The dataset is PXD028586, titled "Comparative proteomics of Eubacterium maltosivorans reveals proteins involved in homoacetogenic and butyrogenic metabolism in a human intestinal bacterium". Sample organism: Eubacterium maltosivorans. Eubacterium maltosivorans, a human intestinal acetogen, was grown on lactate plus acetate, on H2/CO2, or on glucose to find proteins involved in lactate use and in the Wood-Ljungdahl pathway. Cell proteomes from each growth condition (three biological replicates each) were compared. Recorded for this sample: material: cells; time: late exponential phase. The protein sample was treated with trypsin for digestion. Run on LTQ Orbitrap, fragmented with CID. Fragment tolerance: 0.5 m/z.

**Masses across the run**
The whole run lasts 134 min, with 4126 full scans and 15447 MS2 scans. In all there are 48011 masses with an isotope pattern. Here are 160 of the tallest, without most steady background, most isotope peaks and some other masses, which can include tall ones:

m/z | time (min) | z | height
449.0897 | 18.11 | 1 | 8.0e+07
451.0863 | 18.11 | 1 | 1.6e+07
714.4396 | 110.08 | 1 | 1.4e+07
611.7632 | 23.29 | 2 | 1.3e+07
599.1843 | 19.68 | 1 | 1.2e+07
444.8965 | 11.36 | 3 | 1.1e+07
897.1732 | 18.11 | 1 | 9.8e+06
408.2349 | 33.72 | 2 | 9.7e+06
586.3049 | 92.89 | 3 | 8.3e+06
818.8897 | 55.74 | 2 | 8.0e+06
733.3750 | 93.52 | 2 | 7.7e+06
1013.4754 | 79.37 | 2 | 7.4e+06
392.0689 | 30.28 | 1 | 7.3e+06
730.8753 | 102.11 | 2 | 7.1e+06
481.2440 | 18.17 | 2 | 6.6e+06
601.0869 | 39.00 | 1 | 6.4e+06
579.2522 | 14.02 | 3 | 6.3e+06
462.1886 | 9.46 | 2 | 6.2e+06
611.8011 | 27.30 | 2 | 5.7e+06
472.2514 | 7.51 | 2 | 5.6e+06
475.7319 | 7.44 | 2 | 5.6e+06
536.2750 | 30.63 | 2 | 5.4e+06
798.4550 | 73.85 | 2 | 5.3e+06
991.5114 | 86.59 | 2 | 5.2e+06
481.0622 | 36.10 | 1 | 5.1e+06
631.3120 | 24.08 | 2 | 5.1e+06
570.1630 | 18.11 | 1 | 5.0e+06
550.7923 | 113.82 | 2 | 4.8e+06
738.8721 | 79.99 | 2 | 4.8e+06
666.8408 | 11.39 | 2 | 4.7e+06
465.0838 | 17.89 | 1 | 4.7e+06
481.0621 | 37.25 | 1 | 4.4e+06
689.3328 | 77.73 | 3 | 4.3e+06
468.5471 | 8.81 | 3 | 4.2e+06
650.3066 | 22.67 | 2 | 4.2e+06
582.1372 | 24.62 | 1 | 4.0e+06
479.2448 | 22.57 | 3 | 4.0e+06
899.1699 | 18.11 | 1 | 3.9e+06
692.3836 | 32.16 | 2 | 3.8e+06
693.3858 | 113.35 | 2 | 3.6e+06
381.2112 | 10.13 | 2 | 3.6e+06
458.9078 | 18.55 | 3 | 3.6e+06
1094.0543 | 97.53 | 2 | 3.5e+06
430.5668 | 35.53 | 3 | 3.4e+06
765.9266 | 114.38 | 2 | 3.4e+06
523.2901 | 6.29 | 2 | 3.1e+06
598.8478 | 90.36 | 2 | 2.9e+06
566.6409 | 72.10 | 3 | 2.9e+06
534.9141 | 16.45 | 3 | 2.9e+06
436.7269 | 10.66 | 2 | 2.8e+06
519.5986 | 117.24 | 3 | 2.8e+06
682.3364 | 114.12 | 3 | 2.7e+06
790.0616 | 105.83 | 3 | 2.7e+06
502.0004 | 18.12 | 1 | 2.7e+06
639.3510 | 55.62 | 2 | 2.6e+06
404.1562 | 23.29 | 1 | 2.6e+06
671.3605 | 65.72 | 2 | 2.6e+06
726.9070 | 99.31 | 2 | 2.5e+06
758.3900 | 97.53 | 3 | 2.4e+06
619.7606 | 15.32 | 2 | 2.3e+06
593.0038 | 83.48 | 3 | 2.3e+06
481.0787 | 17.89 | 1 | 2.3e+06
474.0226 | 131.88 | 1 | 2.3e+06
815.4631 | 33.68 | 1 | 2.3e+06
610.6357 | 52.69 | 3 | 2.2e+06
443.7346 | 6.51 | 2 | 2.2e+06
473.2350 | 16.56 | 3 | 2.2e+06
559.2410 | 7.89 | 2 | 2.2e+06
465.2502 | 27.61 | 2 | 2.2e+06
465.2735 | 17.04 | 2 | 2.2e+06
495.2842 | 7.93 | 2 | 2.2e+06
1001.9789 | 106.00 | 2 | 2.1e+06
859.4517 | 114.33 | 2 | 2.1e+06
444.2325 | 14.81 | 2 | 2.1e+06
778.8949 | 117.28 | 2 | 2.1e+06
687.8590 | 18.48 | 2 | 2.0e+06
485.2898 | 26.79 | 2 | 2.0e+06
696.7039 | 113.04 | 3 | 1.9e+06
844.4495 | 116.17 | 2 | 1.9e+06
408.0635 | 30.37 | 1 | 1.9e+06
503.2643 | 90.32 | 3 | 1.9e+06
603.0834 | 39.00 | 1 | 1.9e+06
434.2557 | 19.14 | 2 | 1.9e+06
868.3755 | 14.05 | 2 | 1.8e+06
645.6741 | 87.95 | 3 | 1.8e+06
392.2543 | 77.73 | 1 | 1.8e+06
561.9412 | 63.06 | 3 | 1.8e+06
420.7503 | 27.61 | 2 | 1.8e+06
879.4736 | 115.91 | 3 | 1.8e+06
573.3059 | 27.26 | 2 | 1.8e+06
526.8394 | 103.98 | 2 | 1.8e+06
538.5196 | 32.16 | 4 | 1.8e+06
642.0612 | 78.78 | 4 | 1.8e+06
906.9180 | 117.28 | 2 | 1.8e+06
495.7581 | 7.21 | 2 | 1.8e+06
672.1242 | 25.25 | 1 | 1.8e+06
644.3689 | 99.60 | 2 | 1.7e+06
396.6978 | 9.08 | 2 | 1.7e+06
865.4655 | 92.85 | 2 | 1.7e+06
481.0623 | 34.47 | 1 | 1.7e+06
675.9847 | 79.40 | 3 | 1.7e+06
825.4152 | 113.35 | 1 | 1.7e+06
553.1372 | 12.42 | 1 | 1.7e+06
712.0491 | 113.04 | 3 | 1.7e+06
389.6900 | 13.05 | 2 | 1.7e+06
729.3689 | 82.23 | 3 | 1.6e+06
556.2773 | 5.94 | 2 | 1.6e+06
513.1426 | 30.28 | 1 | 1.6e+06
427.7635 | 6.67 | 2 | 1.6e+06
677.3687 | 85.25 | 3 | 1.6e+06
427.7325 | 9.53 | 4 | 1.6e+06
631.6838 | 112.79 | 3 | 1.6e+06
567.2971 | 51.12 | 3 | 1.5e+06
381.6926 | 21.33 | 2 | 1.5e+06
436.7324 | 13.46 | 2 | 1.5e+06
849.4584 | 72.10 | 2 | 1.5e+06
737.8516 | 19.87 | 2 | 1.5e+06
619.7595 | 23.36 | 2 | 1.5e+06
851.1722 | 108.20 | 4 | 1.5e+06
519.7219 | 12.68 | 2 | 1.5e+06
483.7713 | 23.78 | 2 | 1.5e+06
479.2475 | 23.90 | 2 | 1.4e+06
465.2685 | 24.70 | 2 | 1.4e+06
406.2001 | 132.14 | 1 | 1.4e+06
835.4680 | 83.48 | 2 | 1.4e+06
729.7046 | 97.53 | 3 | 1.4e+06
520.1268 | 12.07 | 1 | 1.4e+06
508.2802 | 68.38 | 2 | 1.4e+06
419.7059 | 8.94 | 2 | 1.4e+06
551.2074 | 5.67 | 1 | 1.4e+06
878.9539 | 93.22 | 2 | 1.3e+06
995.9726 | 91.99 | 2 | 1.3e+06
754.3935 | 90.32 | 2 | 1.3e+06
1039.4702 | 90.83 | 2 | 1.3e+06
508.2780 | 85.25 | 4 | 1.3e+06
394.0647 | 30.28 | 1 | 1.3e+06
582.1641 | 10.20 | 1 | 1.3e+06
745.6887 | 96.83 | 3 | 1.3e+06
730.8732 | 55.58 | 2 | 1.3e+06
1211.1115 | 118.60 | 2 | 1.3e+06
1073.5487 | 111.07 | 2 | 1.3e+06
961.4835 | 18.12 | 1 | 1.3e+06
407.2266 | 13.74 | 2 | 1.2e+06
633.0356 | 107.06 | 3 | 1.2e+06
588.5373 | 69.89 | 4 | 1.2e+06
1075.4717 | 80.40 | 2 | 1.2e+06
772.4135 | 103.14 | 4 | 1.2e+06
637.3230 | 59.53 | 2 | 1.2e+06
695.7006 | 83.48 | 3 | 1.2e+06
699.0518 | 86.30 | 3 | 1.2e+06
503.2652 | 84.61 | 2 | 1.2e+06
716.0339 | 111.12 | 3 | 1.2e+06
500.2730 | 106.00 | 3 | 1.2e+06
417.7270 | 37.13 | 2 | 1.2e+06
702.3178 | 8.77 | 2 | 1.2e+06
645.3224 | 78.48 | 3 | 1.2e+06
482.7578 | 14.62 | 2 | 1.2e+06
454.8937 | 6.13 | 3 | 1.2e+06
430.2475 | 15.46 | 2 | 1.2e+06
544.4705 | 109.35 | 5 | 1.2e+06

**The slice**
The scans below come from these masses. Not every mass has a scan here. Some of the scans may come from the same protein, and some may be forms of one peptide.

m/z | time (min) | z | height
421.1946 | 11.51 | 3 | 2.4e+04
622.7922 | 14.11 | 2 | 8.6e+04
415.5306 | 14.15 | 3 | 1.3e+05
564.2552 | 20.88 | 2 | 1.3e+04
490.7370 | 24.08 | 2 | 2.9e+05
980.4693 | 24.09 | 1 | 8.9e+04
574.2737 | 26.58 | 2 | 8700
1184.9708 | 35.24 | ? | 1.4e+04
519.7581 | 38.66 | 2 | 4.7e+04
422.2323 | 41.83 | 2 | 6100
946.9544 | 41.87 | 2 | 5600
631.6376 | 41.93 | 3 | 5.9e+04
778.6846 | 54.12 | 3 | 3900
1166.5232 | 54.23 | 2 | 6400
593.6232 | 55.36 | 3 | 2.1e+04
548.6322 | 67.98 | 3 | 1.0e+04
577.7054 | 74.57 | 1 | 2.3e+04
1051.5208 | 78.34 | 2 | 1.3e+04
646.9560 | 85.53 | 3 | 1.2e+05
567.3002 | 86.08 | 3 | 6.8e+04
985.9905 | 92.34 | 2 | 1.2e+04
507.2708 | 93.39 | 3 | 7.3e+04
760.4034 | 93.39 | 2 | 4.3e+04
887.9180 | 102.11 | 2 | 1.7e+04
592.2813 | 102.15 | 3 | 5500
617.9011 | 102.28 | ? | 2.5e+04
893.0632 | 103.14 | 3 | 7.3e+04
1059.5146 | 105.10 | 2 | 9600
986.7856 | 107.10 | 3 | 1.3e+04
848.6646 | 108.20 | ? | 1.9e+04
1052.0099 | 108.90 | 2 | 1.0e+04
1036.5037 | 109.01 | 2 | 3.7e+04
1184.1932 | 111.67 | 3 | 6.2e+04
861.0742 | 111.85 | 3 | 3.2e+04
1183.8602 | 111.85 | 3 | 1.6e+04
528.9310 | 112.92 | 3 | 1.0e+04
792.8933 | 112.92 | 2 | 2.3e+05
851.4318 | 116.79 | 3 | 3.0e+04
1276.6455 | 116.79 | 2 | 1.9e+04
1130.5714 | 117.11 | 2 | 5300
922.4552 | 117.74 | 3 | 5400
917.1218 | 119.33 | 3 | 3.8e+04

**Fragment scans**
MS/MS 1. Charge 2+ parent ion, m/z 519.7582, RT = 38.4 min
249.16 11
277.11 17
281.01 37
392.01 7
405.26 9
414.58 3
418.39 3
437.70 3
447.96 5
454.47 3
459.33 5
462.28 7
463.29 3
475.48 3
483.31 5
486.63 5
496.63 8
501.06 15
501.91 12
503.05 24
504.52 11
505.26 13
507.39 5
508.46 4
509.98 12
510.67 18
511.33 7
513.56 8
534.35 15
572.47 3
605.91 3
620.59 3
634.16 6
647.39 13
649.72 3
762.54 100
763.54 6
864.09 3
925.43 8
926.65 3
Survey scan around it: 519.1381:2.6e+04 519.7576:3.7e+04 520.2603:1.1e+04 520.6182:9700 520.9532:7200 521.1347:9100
Peaks accounted for: {"762.54": "y6", "510.67": "p-18(2+)", "277.11": "b2", "534.35": "y4", "647.39": "y5", "505.26": "b4", "249.16": "a2", "405.26": "y3", "925.43": "y7", "392.01": "b3", "763.54": "y6+i", "634.16": "b5"}
Proposed peptide: IYDLETER
Confidence: 99%
Source protein: Cyclase family protein (CPZ25_002760, A0A4P9C4N6)

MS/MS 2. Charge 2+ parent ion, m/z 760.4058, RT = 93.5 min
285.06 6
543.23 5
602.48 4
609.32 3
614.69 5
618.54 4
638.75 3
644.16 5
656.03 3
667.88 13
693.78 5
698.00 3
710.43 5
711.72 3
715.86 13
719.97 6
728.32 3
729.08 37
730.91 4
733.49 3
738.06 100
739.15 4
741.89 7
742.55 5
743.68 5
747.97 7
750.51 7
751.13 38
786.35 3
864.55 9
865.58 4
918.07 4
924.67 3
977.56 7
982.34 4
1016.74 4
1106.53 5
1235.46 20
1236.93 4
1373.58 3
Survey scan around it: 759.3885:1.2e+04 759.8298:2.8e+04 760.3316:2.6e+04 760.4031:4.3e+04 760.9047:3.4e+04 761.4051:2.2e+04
Peaks accounted for: {"751.13": "p-18(2+)", "1235.46": "y10", "667.88": "y11(2+)", "864.55": "y7", "977.56": "y8", "285.06": "b3", "1106.53": "y9", "543.23": "b5", "602.48": "y5", "865.58": "y7+i", "618.54": "y10(2+)", "1373.58": "b12", "786.35": "b7-17"}
Proposed peptide: NAVEEIFDVKVEK
Confidence: 99%
Source protein: Large ribosomal subunit protein uL23 (rplW, A0A4P9C8C2)

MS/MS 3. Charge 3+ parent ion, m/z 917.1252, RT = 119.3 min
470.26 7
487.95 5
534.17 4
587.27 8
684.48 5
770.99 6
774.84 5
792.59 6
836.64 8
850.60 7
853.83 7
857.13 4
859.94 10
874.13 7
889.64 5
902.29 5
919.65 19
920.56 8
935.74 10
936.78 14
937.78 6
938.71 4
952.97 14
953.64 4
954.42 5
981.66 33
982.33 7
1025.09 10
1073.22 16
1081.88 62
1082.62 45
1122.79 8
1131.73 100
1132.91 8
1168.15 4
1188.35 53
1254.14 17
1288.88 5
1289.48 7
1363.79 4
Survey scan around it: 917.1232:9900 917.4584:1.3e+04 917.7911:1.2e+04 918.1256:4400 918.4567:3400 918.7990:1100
Peaks accounted for: {"1131.73": "y22(2+)", "1081.88": "y21(2+)", "1188.35": "y23(2+)", "981.66": "y19(2+)", "1073.22": "y21-18(2+)", "952.97": "y18(2+)", "1025.09": "y20(2+)", "859.94": "y25(3+)", "1122.79": "y22-18(2+)", "587.27": "b6", "874.13": "y16(2+)", "470.26": "b5-18", "1289.48": "y25(2+)"}
Proposed peptide: TAAMLVNSGSAYSQGLADAFKATFEAK
Confidence: 90%
Source protein: Amino acid-binding protein (CPZ25_019040, A0A4P9CEZ6)

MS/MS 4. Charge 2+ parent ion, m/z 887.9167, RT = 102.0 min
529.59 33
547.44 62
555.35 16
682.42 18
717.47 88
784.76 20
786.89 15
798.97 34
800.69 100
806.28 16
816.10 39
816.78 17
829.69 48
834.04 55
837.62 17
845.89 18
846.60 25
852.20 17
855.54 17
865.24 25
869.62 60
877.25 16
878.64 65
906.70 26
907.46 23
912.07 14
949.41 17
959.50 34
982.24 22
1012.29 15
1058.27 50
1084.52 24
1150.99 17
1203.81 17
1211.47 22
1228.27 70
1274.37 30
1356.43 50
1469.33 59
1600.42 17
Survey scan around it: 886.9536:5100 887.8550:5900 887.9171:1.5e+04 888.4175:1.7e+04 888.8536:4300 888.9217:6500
Peaks accounted for: {"717.47": "y6", "1228.27": "b12", "878.64": "p-18(2+)", "547.44": "y4", "1469.33": "b14", "1058.27": "b10", "1356.43": "b13", "816.10": "b8", "959.50": "y8", "1274.37": "y11", "846.60": "y7", "1211.47": "b12-17", "1600.42": "b15", "912.07": "b9-17"}
Proposed peptide: NADEAAEDLEGLQIMR
Confidence: 99%
Source protein: Flavodoxin family protein (CPZ25_007405, A0A4P9C6P8)

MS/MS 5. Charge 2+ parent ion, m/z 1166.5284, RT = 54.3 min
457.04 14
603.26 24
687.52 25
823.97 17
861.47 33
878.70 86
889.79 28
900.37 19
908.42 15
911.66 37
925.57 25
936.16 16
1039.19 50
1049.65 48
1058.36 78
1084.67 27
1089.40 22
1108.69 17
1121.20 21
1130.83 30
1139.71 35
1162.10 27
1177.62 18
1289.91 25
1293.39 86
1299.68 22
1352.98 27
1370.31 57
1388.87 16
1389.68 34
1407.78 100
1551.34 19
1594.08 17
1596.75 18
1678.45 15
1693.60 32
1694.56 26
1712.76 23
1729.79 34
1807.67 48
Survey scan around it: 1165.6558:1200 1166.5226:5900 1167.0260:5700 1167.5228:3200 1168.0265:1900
Peaks accounted for: {"1407.78": "y12", "1293.39": "y11", "1058.36": "y19(2+)", "1039.19": "b10", "1049.65": "y19-18(2+)", "1729.79": "b16", "1693.60": "y15", "1694.56": "y15+i", "925.57": "b9", "603.26": "y5", "1712.76": "b16-17", "1108.69": "y9", "908.42": "b9-17"}
Proposed peptide: SEGYSDTNANANYNEVLTNQK
Confidence: 90%
Source protein: Capsular biosynthesis protein (CPZ25_007815, A0A4P9C725)

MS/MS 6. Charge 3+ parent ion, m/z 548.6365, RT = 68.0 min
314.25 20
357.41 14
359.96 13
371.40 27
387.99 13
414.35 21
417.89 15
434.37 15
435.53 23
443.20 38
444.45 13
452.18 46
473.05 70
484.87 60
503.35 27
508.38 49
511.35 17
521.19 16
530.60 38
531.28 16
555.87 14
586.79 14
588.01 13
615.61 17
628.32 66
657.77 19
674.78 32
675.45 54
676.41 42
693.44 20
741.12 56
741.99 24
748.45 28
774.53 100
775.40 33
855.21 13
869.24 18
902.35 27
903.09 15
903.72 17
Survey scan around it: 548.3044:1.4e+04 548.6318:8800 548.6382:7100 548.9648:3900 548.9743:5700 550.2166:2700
Peaks accounted for: {"774.53": "y7", "628.32": "b6", "484.87": "b9(2+)", "675.45": "y6", "508.38": "y9(2+)", "452.18": "y8(2+)", "775.40": "y7+i", "902.35": "y8", "371.40": "b7(2+)", "435.53": "b8(2+)", "414.35": "b4", "615.61": "y11(2+)", "387.99": "y7(2+)"}
Proposed peptide: GKDITIIQVDNGELK with an M+1 precursor
Confidence: 25%
Lower-ranked matches: GKDITIIQVDN[+0.9840]GELK (20%)
Source protein: Amino acid-binding protein (CPZ25_019040, A0A4P9CEZ6), if the peptide is right

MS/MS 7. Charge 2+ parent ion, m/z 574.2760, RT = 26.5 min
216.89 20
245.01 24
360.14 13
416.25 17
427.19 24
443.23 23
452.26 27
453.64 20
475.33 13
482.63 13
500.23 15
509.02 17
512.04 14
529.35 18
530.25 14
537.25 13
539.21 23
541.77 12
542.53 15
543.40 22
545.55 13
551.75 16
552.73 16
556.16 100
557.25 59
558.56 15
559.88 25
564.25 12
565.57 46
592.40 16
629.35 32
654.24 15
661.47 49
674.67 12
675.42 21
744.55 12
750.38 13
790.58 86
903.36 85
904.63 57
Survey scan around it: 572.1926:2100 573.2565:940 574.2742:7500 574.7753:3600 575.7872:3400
Peaks accounted for: {"790.58": "y7", "903.36": "y8", "661.47": "y6", "565.57": "p-18(2+)", "452.26": "y8(2+)", "245.01": "b2", "360.14": "y3", "475.33": "y4"}
Proposed peptide: IMIEADDNAR
Confidence: 99%
Source protein: Nickel ABC transporter, nickel/metallophore periplasmic binding protein (nikA, A0A4P9C5U5)

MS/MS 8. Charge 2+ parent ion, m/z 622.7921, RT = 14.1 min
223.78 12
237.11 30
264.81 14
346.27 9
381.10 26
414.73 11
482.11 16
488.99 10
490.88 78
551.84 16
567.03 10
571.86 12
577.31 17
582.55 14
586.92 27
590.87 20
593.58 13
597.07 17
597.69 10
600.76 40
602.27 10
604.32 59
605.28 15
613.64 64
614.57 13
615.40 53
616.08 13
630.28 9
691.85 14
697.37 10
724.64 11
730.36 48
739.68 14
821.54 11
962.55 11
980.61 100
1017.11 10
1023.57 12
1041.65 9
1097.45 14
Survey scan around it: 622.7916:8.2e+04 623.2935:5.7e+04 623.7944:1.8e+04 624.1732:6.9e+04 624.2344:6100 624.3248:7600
Peaks accounted for: {"980.61": "y9", "490.88": "y9(2+)", "613.64": "p-18(2+)", "615.40": "y6", "730.36": "y7", "237.11": "a2", "1023.57": "b9-18", "962.55": "y9-18", "602.27": "a5", "1041.65": "b9", "630.28": "b5"}
Proposed peptide: TYSYDPDKAGK
Confidence: 98%
Source protein: Nickel ABC transporter, nickel/metallophore periplasmic binding protein (nikA, A0A4P9C5U5)

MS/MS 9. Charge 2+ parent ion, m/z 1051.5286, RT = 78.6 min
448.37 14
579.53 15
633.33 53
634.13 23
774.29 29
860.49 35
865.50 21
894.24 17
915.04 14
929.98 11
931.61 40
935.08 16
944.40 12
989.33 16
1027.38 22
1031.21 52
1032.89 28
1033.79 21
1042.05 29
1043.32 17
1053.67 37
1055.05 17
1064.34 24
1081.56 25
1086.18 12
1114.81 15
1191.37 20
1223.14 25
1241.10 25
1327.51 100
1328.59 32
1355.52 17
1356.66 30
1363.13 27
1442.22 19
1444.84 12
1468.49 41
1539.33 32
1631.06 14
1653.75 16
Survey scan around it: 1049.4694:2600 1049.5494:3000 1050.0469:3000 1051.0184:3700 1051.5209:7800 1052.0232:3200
Peaks accounted for: {"1327.51": "y13", "633.33": "y6", "1468.49": "b14", "931.61": "y9", "860.49": "y8", "1539.33": "b15", "1328.59": "y13+i", "774.29": "b7", "1042.05": "p-18(2+)", "894.24": "y17(2+)", "1355.52": "b13", "1653.75": "b16"}
Proposed peptide: ITVTDEDPVEAANIANETAK with an M+1 precursor
Confidence: 99%
Source protein: Capsular biosynthesis protein (CPZ25_007815, A0A4P9C725)

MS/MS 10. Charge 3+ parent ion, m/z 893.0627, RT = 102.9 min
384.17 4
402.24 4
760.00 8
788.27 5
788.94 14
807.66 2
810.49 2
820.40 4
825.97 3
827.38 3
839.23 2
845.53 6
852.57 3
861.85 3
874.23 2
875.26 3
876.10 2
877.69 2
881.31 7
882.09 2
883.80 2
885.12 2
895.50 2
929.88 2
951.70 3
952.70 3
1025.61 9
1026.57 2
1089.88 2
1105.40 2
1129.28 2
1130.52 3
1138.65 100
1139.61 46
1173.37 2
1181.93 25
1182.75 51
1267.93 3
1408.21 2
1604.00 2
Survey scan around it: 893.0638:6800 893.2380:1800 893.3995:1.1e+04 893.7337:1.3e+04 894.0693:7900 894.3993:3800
Peaks accounted for: {"1138.65": "y20(2+)", "1181.93": "y21(2+)", "1025.61": "y18(2+)", "402.24": "b5", "384.17": "b5-18", "1089.88": "y19(2+)"}
Proposed peptide: GSGLSPEFNWSEDGGMLDSSKDAYK
Confidence: 90%
Source protein: Cyclase family protein (CPZ25_002760, A0A4P9C4N6)

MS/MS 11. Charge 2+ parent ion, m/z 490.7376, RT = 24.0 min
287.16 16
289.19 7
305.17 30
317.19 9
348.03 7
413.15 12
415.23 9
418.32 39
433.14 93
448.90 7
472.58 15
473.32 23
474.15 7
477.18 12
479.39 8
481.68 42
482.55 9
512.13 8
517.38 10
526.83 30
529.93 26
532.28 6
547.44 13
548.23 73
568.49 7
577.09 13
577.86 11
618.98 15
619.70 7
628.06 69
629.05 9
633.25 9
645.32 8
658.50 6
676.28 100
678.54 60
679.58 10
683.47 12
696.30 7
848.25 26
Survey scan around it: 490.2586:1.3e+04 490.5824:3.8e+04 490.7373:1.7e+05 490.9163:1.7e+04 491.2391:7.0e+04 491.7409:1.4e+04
Peaks accounted for: {"676.28": "b6", "433.14": "y4", "548.23": "b5", "481.68": "p-18(2+)", "305.17": "y3", "848.25": "b8", "633.25": "y6", "348.03": "b3", "532.28": "y5"}
Proposed peptide: FVTTVQGDN
Confidence: 99%
Source protein: Amino acid-binding protein (CPZ25_019040, A0A4P9CEZ6)

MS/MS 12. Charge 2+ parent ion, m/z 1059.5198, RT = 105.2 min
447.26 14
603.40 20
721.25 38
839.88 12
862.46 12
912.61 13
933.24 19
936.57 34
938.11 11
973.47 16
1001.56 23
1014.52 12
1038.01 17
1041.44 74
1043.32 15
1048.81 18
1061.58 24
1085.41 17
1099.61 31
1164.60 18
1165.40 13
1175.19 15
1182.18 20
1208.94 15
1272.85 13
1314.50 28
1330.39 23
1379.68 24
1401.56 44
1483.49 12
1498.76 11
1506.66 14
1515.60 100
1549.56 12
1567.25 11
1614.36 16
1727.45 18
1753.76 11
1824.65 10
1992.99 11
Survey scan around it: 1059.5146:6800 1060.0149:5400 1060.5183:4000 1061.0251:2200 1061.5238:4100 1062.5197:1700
Peaks accounted for: {"1515.60": "y15", "1401.56": "y14", "721.25": "y7", "936.57": "y9", "1099.61": "y10", "1314.50": "y13", "1379.68": "b14-18", "1001.56": "b11-18", "603.40": "b6", "1164.60": "b12-18", "973.47": "y19(2+)", "1549.56": "b16-18", "938.11": "y18(2+)", "1753.76": "b18", "1824.65": "b19"}
Proposed peptide: TAAM[+15.9949]LVNSGSAYSQGLADAFK
Confidence: 99%
Source protein: Amino acid-binding protein (CPZ25_019040, A0A4P9CEZ6)

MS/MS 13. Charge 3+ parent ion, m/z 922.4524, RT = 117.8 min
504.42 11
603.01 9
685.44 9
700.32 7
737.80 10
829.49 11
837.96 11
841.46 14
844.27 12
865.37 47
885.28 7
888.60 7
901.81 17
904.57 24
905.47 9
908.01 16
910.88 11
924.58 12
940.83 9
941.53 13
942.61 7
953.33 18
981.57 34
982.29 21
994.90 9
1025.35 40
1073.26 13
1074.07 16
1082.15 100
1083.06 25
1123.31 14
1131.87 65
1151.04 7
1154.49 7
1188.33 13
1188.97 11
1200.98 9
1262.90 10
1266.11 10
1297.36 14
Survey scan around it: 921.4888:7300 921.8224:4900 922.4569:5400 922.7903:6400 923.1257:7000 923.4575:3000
Relative to scan 3, this peptide measures about 15.98 Da heavier. The peaks in common include that scan's y18(2+), y19(2+), y20(2+), y21(2+), y22(2+) and y23(2+). Shifted by that mass, divided by the ion's charge: scan 3's y25(2+) to 1297.36, y25(3+) to 865.37.
Peaks accounted for: {"1082.15": "y21(2+)", "1131.87": "y22(2+)", "865.37": "y25(3+)", "1025.35": "y20(2+)", "981.57": "y19(2+)", "953.33": "y18(2+)", "1297.36": "y25(2+)", "1073.26": "y21-18(2+)", "941.53": "y8", "1188.33": "y23(2+)", "924.58": "y8-17", "504.42": "b5", "700.32": "b7-17", "1154.49": "a12", "942.61": "y8+i"}
Proposed peptide: TAAM[+15.9949]LVNSGSAYSQGLADAFKATFEAK
Confidence: 90%
Source protein: Amino acid-binding protein (CPZ25_019040, A0A4P9CEZ6)

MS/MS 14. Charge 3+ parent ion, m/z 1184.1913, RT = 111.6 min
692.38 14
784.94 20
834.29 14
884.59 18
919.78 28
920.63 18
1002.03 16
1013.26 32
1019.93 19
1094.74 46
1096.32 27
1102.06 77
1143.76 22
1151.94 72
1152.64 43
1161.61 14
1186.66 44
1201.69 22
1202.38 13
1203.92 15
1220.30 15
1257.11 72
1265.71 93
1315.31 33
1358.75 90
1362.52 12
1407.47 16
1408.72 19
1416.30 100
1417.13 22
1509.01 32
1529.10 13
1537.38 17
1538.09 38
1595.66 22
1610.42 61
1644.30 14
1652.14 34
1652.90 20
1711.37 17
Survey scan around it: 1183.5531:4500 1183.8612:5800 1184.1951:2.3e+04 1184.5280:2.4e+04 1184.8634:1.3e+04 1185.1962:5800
Peaks accounted for: {"1416.30": "y26(2+)", "1265.71": "y23(2+)", "1358.75": "y25(2+)", "1102.06": "y31(3+)", "1151.94": "y21(2+)", "1610.42": "b30(2+)", "1094.74": "y20(2+)", "1538.09": "y28(2+)", "1652.14": "y31(2+)", "1315.31": "y24(2+)", "1509.01": "y27(2+)", "1013.26": "y19(2+)", "919.78": "y17(2+)", "1201.69": "y22(2+)", "1595.66": "y29(2+)", "784.94": "y14(2+)", "1019.93": "b20(2+)", "884.59": "y16(2+)", "1407.47": "y26-18(2+) or y26-17(2+)", "834.29": "b8", "692.38": "y12(2+)", "1362.52": "b13"}
Proposed peptide: FVGGDGWDSVQVDYADAAQGQYFANHYAADSPK with an M+1 precursor
Confidence: 95%
Source protein: Amino acid-binding protein (CPZ25_019040, A0A4P9CEZ6)

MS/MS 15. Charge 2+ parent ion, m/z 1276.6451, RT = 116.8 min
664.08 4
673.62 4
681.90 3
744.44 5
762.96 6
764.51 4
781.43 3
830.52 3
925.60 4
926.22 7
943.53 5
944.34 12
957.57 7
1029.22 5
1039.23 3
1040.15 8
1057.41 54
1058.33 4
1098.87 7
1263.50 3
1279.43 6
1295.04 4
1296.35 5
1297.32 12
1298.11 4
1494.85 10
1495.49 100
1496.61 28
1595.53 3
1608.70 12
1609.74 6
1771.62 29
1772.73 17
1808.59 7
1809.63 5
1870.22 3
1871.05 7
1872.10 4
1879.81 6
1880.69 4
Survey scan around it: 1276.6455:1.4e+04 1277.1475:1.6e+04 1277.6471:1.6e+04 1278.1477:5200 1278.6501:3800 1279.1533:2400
Peaks accounted for: {"1495.49": "y13", "1057.41": "b9", "1771.62": "y15", "1496.61": "y13+i", "1772.73": "y15+i", "944.34": "b8", "1608.70": "y14", "1808.59": "b15", "957.57": "y9", "926.22": "b8-18", "1609.74": "y14+i", "1879.81": "b16", "744.44": "y7", "1809.63": "b15+i", "664.08": "b6-18", "1058.33": "b9+i", "1880.69": "b16+i", "781.43": "b7", "1595.53": "b13"}
Proposed peptide: ELNPEVVYIPDYYNVAGPIMQK
Confidence: 90%
Source protein: Amino acid-binding protein (CPZ25_019040, A0A4P9CEZ6)

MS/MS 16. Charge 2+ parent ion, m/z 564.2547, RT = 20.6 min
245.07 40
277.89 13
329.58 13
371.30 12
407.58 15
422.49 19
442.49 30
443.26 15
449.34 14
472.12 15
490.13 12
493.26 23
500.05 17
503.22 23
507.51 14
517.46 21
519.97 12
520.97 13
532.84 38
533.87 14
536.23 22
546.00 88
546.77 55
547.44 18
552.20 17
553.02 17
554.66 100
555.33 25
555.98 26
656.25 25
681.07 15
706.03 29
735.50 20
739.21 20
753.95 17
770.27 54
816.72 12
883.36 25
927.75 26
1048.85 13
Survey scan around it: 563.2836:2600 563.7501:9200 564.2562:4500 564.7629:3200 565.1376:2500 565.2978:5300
Peaks accounted for: {"770.27": "y6", "245.07": "b2", "442.49": "y7(2+)", "656.25": "y5", "883.36": "y7", "555.33": "p-18(2+)", "493.26": "y4", "472.12": "b4"}
Proposed peptide: DEINYAC[+71.0371]TK
Confidence: 99%
Source protein: Nickel ABC transporter, nickel/metallophore periplasmic binding protein (nikA, A0A4P9C5U5)

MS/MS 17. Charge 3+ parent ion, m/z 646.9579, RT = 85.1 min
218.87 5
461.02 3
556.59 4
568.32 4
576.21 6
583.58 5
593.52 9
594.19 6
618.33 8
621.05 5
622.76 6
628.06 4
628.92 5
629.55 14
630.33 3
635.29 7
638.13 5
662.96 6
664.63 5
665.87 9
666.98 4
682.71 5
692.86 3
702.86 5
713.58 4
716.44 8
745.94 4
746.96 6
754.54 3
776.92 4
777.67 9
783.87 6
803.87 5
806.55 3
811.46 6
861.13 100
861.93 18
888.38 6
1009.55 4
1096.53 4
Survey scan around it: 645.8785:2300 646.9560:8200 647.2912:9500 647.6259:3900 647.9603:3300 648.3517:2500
Peaks accounted for: {"861.13": "y14(2+)", "593.52": "y5", "618.33": "y15(3+)", "745.94": "y12(2+)"}
Proposed peptide: SMDDSEFNRYTFEVAK
Confidence: 99%
Source protein: Large ribosomal subunit protein uL23 (rplW, A0A4P9C8C2)

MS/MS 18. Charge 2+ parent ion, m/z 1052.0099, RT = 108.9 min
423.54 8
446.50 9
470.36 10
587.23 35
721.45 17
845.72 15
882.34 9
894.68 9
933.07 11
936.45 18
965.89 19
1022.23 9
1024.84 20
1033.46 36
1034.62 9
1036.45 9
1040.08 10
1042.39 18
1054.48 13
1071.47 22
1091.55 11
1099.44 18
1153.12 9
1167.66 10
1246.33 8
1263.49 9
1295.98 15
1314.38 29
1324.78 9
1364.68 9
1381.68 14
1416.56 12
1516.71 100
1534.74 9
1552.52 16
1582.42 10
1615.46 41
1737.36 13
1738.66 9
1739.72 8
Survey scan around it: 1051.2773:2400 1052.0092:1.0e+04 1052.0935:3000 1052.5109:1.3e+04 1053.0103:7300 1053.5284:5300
Compared with scan 12, this peptide measures about 15.02 Da lighter. Shared peaks include that scan's y7, y9, y10 and y13. Shifted by that mass, divided by the ion's charge: that scan's b18 to 1738.66, y19(2+) to 965.89.
Peaks accounted for: {"1516.71": "y15", "1615.46": "y16", "587.23": "b6", "1314.38": "y13", "965.89": "y19(2+)", "1099.44": "y10", "936.45": "y9", "721.45": "y7", "1552.52": "b16", "1167.66": "b12", "1534.74": "b16-18", "1738.66": "b18", "1739.72": "b18+i"}
Proposed peptide: TAAMLVN[+0.9840]SGSAYSQGLADAFK
Confidence: 95%
Source protein: Amino acid-binding protein (CPZ25_019040, A0A4P9CEZ6)

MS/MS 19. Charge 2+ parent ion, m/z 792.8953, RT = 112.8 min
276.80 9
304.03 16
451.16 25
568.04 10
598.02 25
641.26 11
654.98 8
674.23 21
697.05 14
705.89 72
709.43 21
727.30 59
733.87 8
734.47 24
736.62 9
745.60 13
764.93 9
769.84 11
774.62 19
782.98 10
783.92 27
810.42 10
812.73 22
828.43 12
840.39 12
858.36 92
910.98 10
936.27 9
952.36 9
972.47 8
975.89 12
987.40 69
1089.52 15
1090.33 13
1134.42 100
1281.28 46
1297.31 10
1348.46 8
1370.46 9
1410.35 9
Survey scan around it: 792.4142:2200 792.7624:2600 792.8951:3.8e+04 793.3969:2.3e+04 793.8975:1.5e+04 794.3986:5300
Peaks accounted for: {"1134.42": "b10", "858.36": "b8", "705.89": "b12(2+)", "987.40": "b9", "727.30": "y6", "1281.28": "b11", "783.92": "p-18(2+)", "451.16": "y4", "598.02": "y5", "734.47": "b13(2+)", "674.23": "b6", "304.03": "y3", "840.39": "y7 or b8-18", "641.26": "b11(2+)", "1370.46": "y12", "1410.35": "b12", "736.62": "y13(2+)"}
Proposed peptide: LTEDSKAIEFFEGV
Confidence: 99%
Source protein: Large ribosomal subunit protein uL23 (rplW, A0A4P9C8C2)

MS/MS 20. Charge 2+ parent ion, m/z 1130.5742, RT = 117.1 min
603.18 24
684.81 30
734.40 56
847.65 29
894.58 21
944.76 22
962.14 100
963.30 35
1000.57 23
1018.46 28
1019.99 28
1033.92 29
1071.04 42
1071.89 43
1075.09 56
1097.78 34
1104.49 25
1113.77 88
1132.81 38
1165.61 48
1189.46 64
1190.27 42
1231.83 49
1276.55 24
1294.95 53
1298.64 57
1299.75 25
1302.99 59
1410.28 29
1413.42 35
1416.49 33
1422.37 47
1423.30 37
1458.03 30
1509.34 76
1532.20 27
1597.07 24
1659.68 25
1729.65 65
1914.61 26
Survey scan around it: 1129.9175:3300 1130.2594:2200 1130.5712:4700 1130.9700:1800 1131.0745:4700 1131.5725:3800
Peaks accounted for: {"962.14": "y9", "1189.46": "y11", "1298.64": "b12", "734.40": "y7", "1075.09": "y10", "1190.27": "y11+i", "963.30": "y9+i", "1413.42": "b13", "1416.49": "y13", "1299.75": "b12+i", "1659.68": "y15", "944.76": "y17(2+)"}
Proposed peptide: SVVSEVENNLNLDLSDGQLSK
Confidence: 90%
Source protein: Capsular biosynthesis protein (CPZ25_007815, A0A4P9C725)

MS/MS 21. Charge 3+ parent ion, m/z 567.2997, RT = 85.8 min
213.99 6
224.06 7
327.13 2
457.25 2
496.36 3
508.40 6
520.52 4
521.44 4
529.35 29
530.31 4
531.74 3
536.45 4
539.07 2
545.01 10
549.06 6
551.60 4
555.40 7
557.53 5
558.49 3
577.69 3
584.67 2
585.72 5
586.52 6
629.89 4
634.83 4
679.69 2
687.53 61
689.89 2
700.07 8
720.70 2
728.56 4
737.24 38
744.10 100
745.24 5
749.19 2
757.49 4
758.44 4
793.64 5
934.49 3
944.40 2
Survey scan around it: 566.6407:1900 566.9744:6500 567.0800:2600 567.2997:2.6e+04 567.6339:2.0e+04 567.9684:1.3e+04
Peaks accounted for: {"744.10": "y14(2+)", "687.53": "y13(2+)", "529.35": "y15(3+)", "213.99": "b3", "508.40": "y10(2+)", "793.64": "y15(2+)", "629.89": "y12(2+)", "327.13": "b4", "944.40": "y9"}
Proposed peptide: GGVIDNEALADALKEGK
Confidence: 90%
Source protein: Hydroxyacid dehydrogenase (CPZ25_000235, A0A4P9C3H0)

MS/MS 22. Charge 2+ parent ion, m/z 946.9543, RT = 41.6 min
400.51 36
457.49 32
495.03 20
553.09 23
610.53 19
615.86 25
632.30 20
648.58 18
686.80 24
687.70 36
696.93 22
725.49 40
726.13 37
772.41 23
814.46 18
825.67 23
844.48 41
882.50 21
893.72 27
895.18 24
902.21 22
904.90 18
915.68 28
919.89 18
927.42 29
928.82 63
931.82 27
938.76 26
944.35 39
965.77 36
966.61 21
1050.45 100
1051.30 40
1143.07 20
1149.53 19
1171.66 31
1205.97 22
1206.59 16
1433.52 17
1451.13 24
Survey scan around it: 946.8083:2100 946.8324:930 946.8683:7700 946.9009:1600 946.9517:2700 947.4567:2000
Peaks accounted for: {"1050.45": "y9", "1051.30": "y9+i", "725.49": "y13(2+)", "944.35": "b9", "726.13": "b7-18", "457.49": "y4", "927.42": "b9-17", "938.76": "p-17(2+)", "696.93": "y12(2+)", "1149.53": "y10", "1206.59": "b11"}
Proposed peptide: TLNDGDKVTFDTEQGPR
Confidence: 99%
Source protein: Cold-shock protein (CPZ25_010530, A0A4P9C8K3)

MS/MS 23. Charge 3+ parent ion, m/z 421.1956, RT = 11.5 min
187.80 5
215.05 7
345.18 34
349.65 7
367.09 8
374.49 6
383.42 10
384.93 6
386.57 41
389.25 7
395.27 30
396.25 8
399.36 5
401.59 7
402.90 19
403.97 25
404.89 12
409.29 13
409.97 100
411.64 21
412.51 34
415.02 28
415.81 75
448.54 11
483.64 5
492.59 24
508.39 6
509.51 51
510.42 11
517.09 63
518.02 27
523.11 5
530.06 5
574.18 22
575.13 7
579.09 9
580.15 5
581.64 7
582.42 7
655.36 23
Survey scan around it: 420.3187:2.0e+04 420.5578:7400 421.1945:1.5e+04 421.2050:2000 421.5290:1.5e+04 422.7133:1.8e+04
Peaks accounted for: {"517.09": "y8(2+)", "345.18": "y8(3+)", "574.18": "y9(2+)", "448.54": "y7(2+)", "383.42": "y9(3+)", "367.09": "b3", "530.06": "b4", "187.80": "y3(2+)"}
Proposed peptide: NDHYWGDKAR
Confidence: 98%
Source protein: Nickel ABC transporter, nickel/metallophore periplasmic binding protein (nikA, A0A4P9C5U5)

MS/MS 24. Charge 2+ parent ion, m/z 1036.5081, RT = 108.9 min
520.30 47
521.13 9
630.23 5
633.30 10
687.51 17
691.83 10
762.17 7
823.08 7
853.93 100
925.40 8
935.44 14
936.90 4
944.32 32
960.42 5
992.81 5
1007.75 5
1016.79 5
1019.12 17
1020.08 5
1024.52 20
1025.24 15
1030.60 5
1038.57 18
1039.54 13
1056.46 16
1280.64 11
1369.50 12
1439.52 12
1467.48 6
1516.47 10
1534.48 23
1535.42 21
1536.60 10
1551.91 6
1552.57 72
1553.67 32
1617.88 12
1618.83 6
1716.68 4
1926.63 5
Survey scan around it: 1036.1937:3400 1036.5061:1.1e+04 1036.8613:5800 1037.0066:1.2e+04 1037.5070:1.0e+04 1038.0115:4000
Peaks accounted for: {"1552.57": "b14", "520.30": "y4", "1553.67": "b14+i", "1534.48": "b14-18", "1535.42": "b14-18+i", "1019.12": "b10", "1439.52": "b13", "1617.88": "y13", "1369.50": "y11", "633.30": "y5", "1516.47": "y12", "521.13": "y4+i", "925.40": "y7", "762.17": "y6", "1618.83": "y13+i", "1007.75": "y17(2+)", "1020.08": "b10+i", "1716.68": "y14"}
Proposed peptide: GLQGVTFNDSQYEIPFEK
Confidence: 99%
Source protein: Nickel ABC transporter, nickel/metallophore periplasmic binding protein (nikA, A0A4P9C5U5)

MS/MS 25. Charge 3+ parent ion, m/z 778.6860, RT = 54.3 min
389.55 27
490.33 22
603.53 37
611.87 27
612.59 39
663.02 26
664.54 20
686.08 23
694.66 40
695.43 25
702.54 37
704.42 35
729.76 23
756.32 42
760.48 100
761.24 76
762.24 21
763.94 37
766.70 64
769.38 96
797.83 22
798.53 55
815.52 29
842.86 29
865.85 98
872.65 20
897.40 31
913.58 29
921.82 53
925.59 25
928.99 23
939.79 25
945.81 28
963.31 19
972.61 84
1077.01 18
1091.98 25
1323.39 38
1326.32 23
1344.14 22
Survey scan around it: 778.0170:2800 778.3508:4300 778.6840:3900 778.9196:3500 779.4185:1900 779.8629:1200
Peaks accounted for: {"865.85": "b16(2+)", "972.61": "b18(2+)", "694.66": "b13(2+)", "603.53": "y5", "702.54": "y6", "704.42": "y12(2+)", "945.81": "y8", "389.55": "y3", "611.87": "y10(2+)", "939.79": "y17-18(2+)", "925.59": "b9", "490.33": "y4"}
Proposed peptide: SEGYSDTNANANYNEVLTNQK with an M+2 precursor
Confidence: 90%
Source protein: Capsular biosynthesis protein (CPZ25_007815, A0A4P9C725)

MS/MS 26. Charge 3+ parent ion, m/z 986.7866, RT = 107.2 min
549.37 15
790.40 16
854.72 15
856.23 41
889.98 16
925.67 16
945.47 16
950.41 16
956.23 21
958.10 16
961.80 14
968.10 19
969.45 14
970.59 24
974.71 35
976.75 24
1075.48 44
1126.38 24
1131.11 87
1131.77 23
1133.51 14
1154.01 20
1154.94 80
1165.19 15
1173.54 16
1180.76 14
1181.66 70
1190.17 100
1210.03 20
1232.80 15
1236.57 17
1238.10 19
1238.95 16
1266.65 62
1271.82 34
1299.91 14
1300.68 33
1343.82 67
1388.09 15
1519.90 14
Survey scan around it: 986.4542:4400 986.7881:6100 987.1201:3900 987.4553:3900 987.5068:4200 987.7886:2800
Peaks accounted for: {"1190.17": "y21(2+)", "1154.94": "y20(2+)", "1343.82": "y24(2+)", "1075.48": "y18(2+)", "856.23": "y14(2+)", "1271.82": "y22(2+)", "1126.38": "y19(2+)", "970.59": "b19-18(2+)", "790.40": "b9-18 or y13-18(2+)", "1299.91": "y23(2+)"}
Proposed peptide: DGVSGYAGTGPWVLSEHEDNQYATFTR with an M+1 precursor
Confidence: 90%
Source protein: Nickel ABC transporter, nickel/metallophore periplasmic binding protein (nikA, A0A4P9C5U5)

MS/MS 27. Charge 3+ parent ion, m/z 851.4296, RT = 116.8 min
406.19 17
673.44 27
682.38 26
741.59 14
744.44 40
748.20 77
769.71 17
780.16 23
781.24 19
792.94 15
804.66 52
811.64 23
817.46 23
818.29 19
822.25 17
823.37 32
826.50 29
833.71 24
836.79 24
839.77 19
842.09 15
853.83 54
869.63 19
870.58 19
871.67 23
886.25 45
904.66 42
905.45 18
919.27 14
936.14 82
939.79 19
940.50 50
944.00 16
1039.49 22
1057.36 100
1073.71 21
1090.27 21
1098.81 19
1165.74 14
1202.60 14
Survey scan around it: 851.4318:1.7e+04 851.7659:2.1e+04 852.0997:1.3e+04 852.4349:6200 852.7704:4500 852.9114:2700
Peaks accounted for: {"1057.36": "b9", "936.14": "y16(2+)", "748.20": "y13(2+)", "804.66": "y14(2+)", "940.50": "b16(2+)", "886.25": "y15(2+)", "744.44": "y7", "826.50": "y8-17", "673.44": "y6", "682.38": "b6", "1039.49": "b9-18", "1098.81": "y19(2+)", "406.19": "y3"}
Proposed peptide: ELNPEVVYIPDYYNVAGPIMQK
Confidence: 90%
Source protein: Amino acid-binding protein (CPZ25_019040, A0A4P9CEZ6)

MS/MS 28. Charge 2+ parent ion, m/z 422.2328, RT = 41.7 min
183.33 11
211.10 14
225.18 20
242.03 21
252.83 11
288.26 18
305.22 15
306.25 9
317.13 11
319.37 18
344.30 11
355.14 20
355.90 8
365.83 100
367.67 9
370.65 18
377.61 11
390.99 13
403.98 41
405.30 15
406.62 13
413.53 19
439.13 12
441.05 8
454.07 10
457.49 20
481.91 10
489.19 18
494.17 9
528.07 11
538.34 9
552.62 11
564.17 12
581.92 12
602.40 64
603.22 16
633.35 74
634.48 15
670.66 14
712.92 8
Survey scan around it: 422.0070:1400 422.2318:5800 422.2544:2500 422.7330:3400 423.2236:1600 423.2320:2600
Peaks accounted for: {"365.83": "y6(2+)", "633.35": "y5", "413.53": "p-18(2+)", "634.48": "y5+i", "405.30": "y3", "211.10": "b2", "439.13": "b4", "317.13": "y5(2+)", "538.34": "b5"}
Proposed peptide: IPPMVMR
Confidence: 45%
Source protein: Cyclase family protein (CPZ25_002760, A0A4P9C4N6), if the peptide is right

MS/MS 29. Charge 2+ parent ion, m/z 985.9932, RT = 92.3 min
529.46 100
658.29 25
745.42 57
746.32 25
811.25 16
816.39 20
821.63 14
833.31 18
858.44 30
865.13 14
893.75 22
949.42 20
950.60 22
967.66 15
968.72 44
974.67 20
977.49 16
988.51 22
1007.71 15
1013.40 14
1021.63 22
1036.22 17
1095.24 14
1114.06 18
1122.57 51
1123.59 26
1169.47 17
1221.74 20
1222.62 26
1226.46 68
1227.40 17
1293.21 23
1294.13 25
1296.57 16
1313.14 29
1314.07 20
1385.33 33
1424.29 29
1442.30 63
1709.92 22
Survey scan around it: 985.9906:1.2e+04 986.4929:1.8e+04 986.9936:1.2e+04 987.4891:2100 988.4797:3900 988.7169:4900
Peaks accounted for: {"529.46": "y5", "1226.46": "b11", "745.42": "y7", "1122.57": "y10", "858.44": "y8", "1123.59": "y10+i", "658.29": "y6", "746.32": "y7+i", "1021.63": "y9", "950.60": "b9", "1709.92": "b16", "1221.74": "y11", "1227.40": "b11+i", "821.63": "y15(2+)", "865.13": "y16(2+)"}
Proposed peptide: LESEGAYVTYLSEPVASR
Confidence: 99%
Source protein: Nickel ABC transporter, nickel/metallophore periplasmic binding protein (nikA, A0A4P9C5U5)

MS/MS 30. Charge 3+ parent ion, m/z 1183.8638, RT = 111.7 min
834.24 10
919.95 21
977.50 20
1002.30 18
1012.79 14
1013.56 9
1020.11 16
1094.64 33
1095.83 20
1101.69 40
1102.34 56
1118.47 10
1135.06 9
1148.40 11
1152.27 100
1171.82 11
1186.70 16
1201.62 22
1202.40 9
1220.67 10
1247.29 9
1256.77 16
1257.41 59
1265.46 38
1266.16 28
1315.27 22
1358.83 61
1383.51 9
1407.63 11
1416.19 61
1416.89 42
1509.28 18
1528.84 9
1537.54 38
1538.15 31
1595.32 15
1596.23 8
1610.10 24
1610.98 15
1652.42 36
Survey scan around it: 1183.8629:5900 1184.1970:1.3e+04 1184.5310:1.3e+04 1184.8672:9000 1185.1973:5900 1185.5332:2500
Peaks accounted for: {"1152.27": "y21(2+)", "1416.19": "y26(2+)", "1358.83": "y25(2+)", "1265.46": "y23(2+) or b24-18(2+)", "1537.54": "y28(2+)", "1652.42": "y31(2+)", "1094.64": "y20(2+)", "1610.10": "b30(2+)", "1201.62": "y22(2+)", "1315.27": "y24(2+)", "919.95": "y17(2+)", "977.50": "y18(2+)", "1002.30": "y9 or b10-18", "1509.28": "y27(2+)", "1256.77": "y23-18(2+)", "1020.11": "b20(2+)", "1595.32": "y29(2+)", "1012.79": "y19(2+)", "1148.40": "b11", "1220.67": "y11", "834.24": "b8", "1383.51": "y12", "1135.06": "y32(3+)", "1528.84": "y28-18(2+)"}
Proposed peptide: FVGGDGWDSVQVDYADAAQGQYFANHYAADSPK
Confidence: 99%
Source protein: Amino acid-binding protein (CPZ25_019040, A0A4P9CEZ6)

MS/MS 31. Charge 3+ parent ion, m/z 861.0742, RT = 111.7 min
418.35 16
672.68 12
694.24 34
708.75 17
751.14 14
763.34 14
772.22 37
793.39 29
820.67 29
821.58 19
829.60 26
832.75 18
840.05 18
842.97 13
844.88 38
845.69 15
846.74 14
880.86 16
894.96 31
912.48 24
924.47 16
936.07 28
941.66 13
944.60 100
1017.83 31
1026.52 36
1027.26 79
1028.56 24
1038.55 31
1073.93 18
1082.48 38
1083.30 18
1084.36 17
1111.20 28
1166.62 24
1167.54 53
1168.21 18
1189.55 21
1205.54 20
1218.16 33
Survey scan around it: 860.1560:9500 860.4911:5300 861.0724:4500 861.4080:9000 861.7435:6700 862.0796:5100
Peaks accounted for: {"944.60": "b17(2+)", "1167.54": "b21(2+)", "1082.48": "b19(2+)", "772.22": "b14(2+)", "694.24": "y6", "1218.16": "b22(2+)", "894.96": "b16(2+)", "1038.55": "y9", "1017.83": "b18(2+)", "793.39": "y7", "1111.20": "b20(2+) or y20-18(2+)", "829.60": "b15(2+)", "1166.62": "y10", "912.48": "a8", "708.75": "b13(2+) or y19-18(3+)", "924.47": "y8", "418.35": "y4", "763.34": "b14-18(2+)", "672.68": "b12(2+)"}
Proposed peptide: DINPHLYSGEMSAQNMVFEGLTK
Confidence: 99%
Source protein: Nickel ABC transporter, nickel/metallophore periplasmic binding protein (nikA, A0A4P9C5U5)

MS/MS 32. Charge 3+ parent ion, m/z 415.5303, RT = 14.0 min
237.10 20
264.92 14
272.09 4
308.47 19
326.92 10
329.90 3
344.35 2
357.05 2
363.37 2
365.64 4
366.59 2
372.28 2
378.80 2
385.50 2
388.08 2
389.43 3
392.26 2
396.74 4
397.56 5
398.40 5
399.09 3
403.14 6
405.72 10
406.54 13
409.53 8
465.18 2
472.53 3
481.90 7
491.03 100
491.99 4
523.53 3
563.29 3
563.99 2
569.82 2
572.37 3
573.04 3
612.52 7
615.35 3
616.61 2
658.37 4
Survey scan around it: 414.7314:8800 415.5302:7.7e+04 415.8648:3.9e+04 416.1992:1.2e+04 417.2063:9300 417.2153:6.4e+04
Peaks accounted for: {"491.03": "y9(2+)", "237.10": "a2", "308.47": "y6(2+)", "264.92": "b2", "403.14": "y4", "365.64": "y7(2+)", "572.37": "y10(2+)", "615.35": "y6"}
Proposed peptide: TYSYDPDKAGK
Confidence: 95%
Source protein: Nickel ABC transporter, nickel/metallophore periplasmic binding protein (nikA, A0A4P9C5U5)

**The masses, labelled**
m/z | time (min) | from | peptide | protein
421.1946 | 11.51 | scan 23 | NDHYWGDKAR | nikA
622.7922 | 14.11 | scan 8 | TYSYDPDKAGK | nikA
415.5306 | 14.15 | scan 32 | TYSYDPDKAGK | nikA
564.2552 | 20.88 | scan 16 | DEINYAC[+71.0371]TK | nikA
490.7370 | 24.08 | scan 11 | FVTTVQGDN | Amino acid-binding protein (A0A4P9CEZ6)
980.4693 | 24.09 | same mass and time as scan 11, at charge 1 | FVTTVQGDN | Amino acid-binding protein (A0A4P9CEZ6)
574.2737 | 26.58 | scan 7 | IMIEADDNAR | nikA
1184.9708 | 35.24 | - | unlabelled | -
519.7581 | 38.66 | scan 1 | IYDLETER | Cyclase family protein (A0A4P9C4N6)
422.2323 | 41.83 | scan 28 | IPPMVMR (only a guess) | Cyclase family protein (A0A4P9C4N6), if the peptide is right
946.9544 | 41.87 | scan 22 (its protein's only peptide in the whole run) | TLNDGDKVTFDTEQGPR | Cold-shock protein (A0A4P9C8K3) (rests on one peptide)
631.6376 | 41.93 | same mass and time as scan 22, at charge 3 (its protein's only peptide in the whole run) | TLNDGDKVTFDTEQGPR | Cold-shock protein (A0A4P9C8K3) (rests on one peptide)
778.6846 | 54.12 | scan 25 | SEGYSDTNANANYNEVLTNQK with an M+2 precursor | Capsular biosynthesis protein (A0A4P9C725)
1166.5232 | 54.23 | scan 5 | SEGYSDTNANANYNEVLTNQK | Capsular biosynthesis protein (A0A4P9C725)
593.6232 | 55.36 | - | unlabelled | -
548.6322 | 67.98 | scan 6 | GKDITIIQVDNGELK with an M+1 precursor (only a guess) | Amino acid-binding protein (A0A4P9CEZ6), if the peptide is right
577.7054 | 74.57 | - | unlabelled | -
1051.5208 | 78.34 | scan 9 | ITVTDEDPVEAANIANETAK with an M+1 precursor | Capsular biosynthesis protein (A0A4P9C725)
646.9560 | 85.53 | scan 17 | SMDDSEFNRYTFEVAK | rplW
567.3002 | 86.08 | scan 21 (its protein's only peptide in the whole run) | GGVIDNEALADALKEGK | Hydroxyacid dehydrogenase (A0A4P9C3H0) (rests on one peptide)
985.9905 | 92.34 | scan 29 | LESEGAYVTYLSEPVASR | nikA
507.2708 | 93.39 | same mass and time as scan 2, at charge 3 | NAVEEIFDVKVEK | rplW
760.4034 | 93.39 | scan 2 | NAVEEIFDVKVEK | rplW
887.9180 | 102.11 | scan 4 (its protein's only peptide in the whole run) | NADEAAEDLEGLQIMR | Flavodoxin family protein (A0A4P9C6P8) (rests on one peptide)
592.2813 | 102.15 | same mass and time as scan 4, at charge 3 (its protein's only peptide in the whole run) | NADEAAEDLEGLQIMR | Flavodoxin family protein (A0A4P9C6P8) (rests on one peptide)
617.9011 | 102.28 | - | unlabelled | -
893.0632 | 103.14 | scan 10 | GSGLSPEFNWSEDGGMLDSSKDAYK | Cyclase family protein (A0A4P9C4N6)
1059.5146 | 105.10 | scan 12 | TAAM[+15.9949]LVNSGSAYSQGLADAFK | Amino acid-binding protein (A0A4P9CEZ6)
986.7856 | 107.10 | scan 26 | DGVSGYAGTGPWVLSEHEDNQYATFTR with an M+1 precursor | nikA
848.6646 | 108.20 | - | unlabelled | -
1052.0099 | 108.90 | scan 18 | TAAMLVN[+0.9840]SGSAYSQGLADAFK | Amino acid-binding protein (A0A4P9CEZ6)
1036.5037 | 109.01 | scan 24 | GLQGVTFNDSQYEIPFEK | nikA
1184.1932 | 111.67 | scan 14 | FVGGDGWDSVQVDYADAAQGQYFANHYAADSPK with an M+1 precursor | Amino acid-binding protein (A0A4P9CEZ6)
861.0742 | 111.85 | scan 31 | DINPHLYSGEMSAQNMVFEGLTK | nikA
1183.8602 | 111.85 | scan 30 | FVGGDGWDSVQVDYADAAQGQYFANHYAADSPK | Amino acid-binding protein (A0A4P9CEZ6)
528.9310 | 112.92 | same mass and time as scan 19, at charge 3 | LTEDSKAIEFFEGV | rplW
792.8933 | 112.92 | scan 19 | LTEDSKAIEFFEGV | rplW
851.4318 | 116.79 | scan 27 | ELNPEVVYIPDYYNVAGPIMQK | Amino acid-binding protein (A0A4P9CEZ6)
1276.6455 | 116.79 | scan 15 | ELNPEVVYIPDYYNVAGPIMQK | Amino acid-binding protein (A0A4P9CEZ6)
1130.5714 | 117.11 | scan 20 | SVVSEVENNLNLDLSDGQLSK | Capsular biosynthesis protein (A0A4P9C725)
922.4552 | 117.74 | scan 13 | TAAM[+15.9949]LVNSGSAYSQGLADAFKATFEAK | Amino acid-binding protein (A0A4P9CEZ6)
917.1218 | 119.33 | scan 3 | TAAMLVNSGSAYSQGLADAFKATFEAK | Amino acid-binding protein (A0A4P9CEZ6)

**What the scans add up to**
- Scans 1 and 10: 2 peptides of Cyclase family protein (CPZ25_002760, A0A4P9C4N6). These scans cover residues 47-54 and 83-107 of its 324 residues. Scan 28 may belong here too.
- Scans 2, 17 and 19: 3 peptides of Large ribosomal subunit protein uL23 (rplW, A0A4P9C8C2). These scans cover residues 17-32, 41-53 and 83-96 of its 96 residues.
- Scans 3, 11, 12, 13, 14, 15, 18, 27 and 30: 5 peptides of Amino acid-binding protein (CPZ25_019040, A0A4P9CEZ6). These scans cover residues 177-203, 229-250, 260-292 and 380-388 of its 388 residues. Scan 6 may belong here too.
- Scans 5, 9, 20 and 25: 3 peptides of Capsular biosynthesis protein (CPZ25_007815, A0A4P9C725). These scans cover residues 54-74, 87-107 and 122-141 of its 236 residues.
- Scans 7, 8, 16, 23, 24, 26, 29, 31 and 32: 8 peptides of Nickel ABC transporter, nickel/metallophore periplasmic binding protein (nikA, A0A4P9C5U5). These scans cover residues 35-43, 47-69, 183-219, 262-279, 337-347, 467-476 and 508-525 of its 529 residues.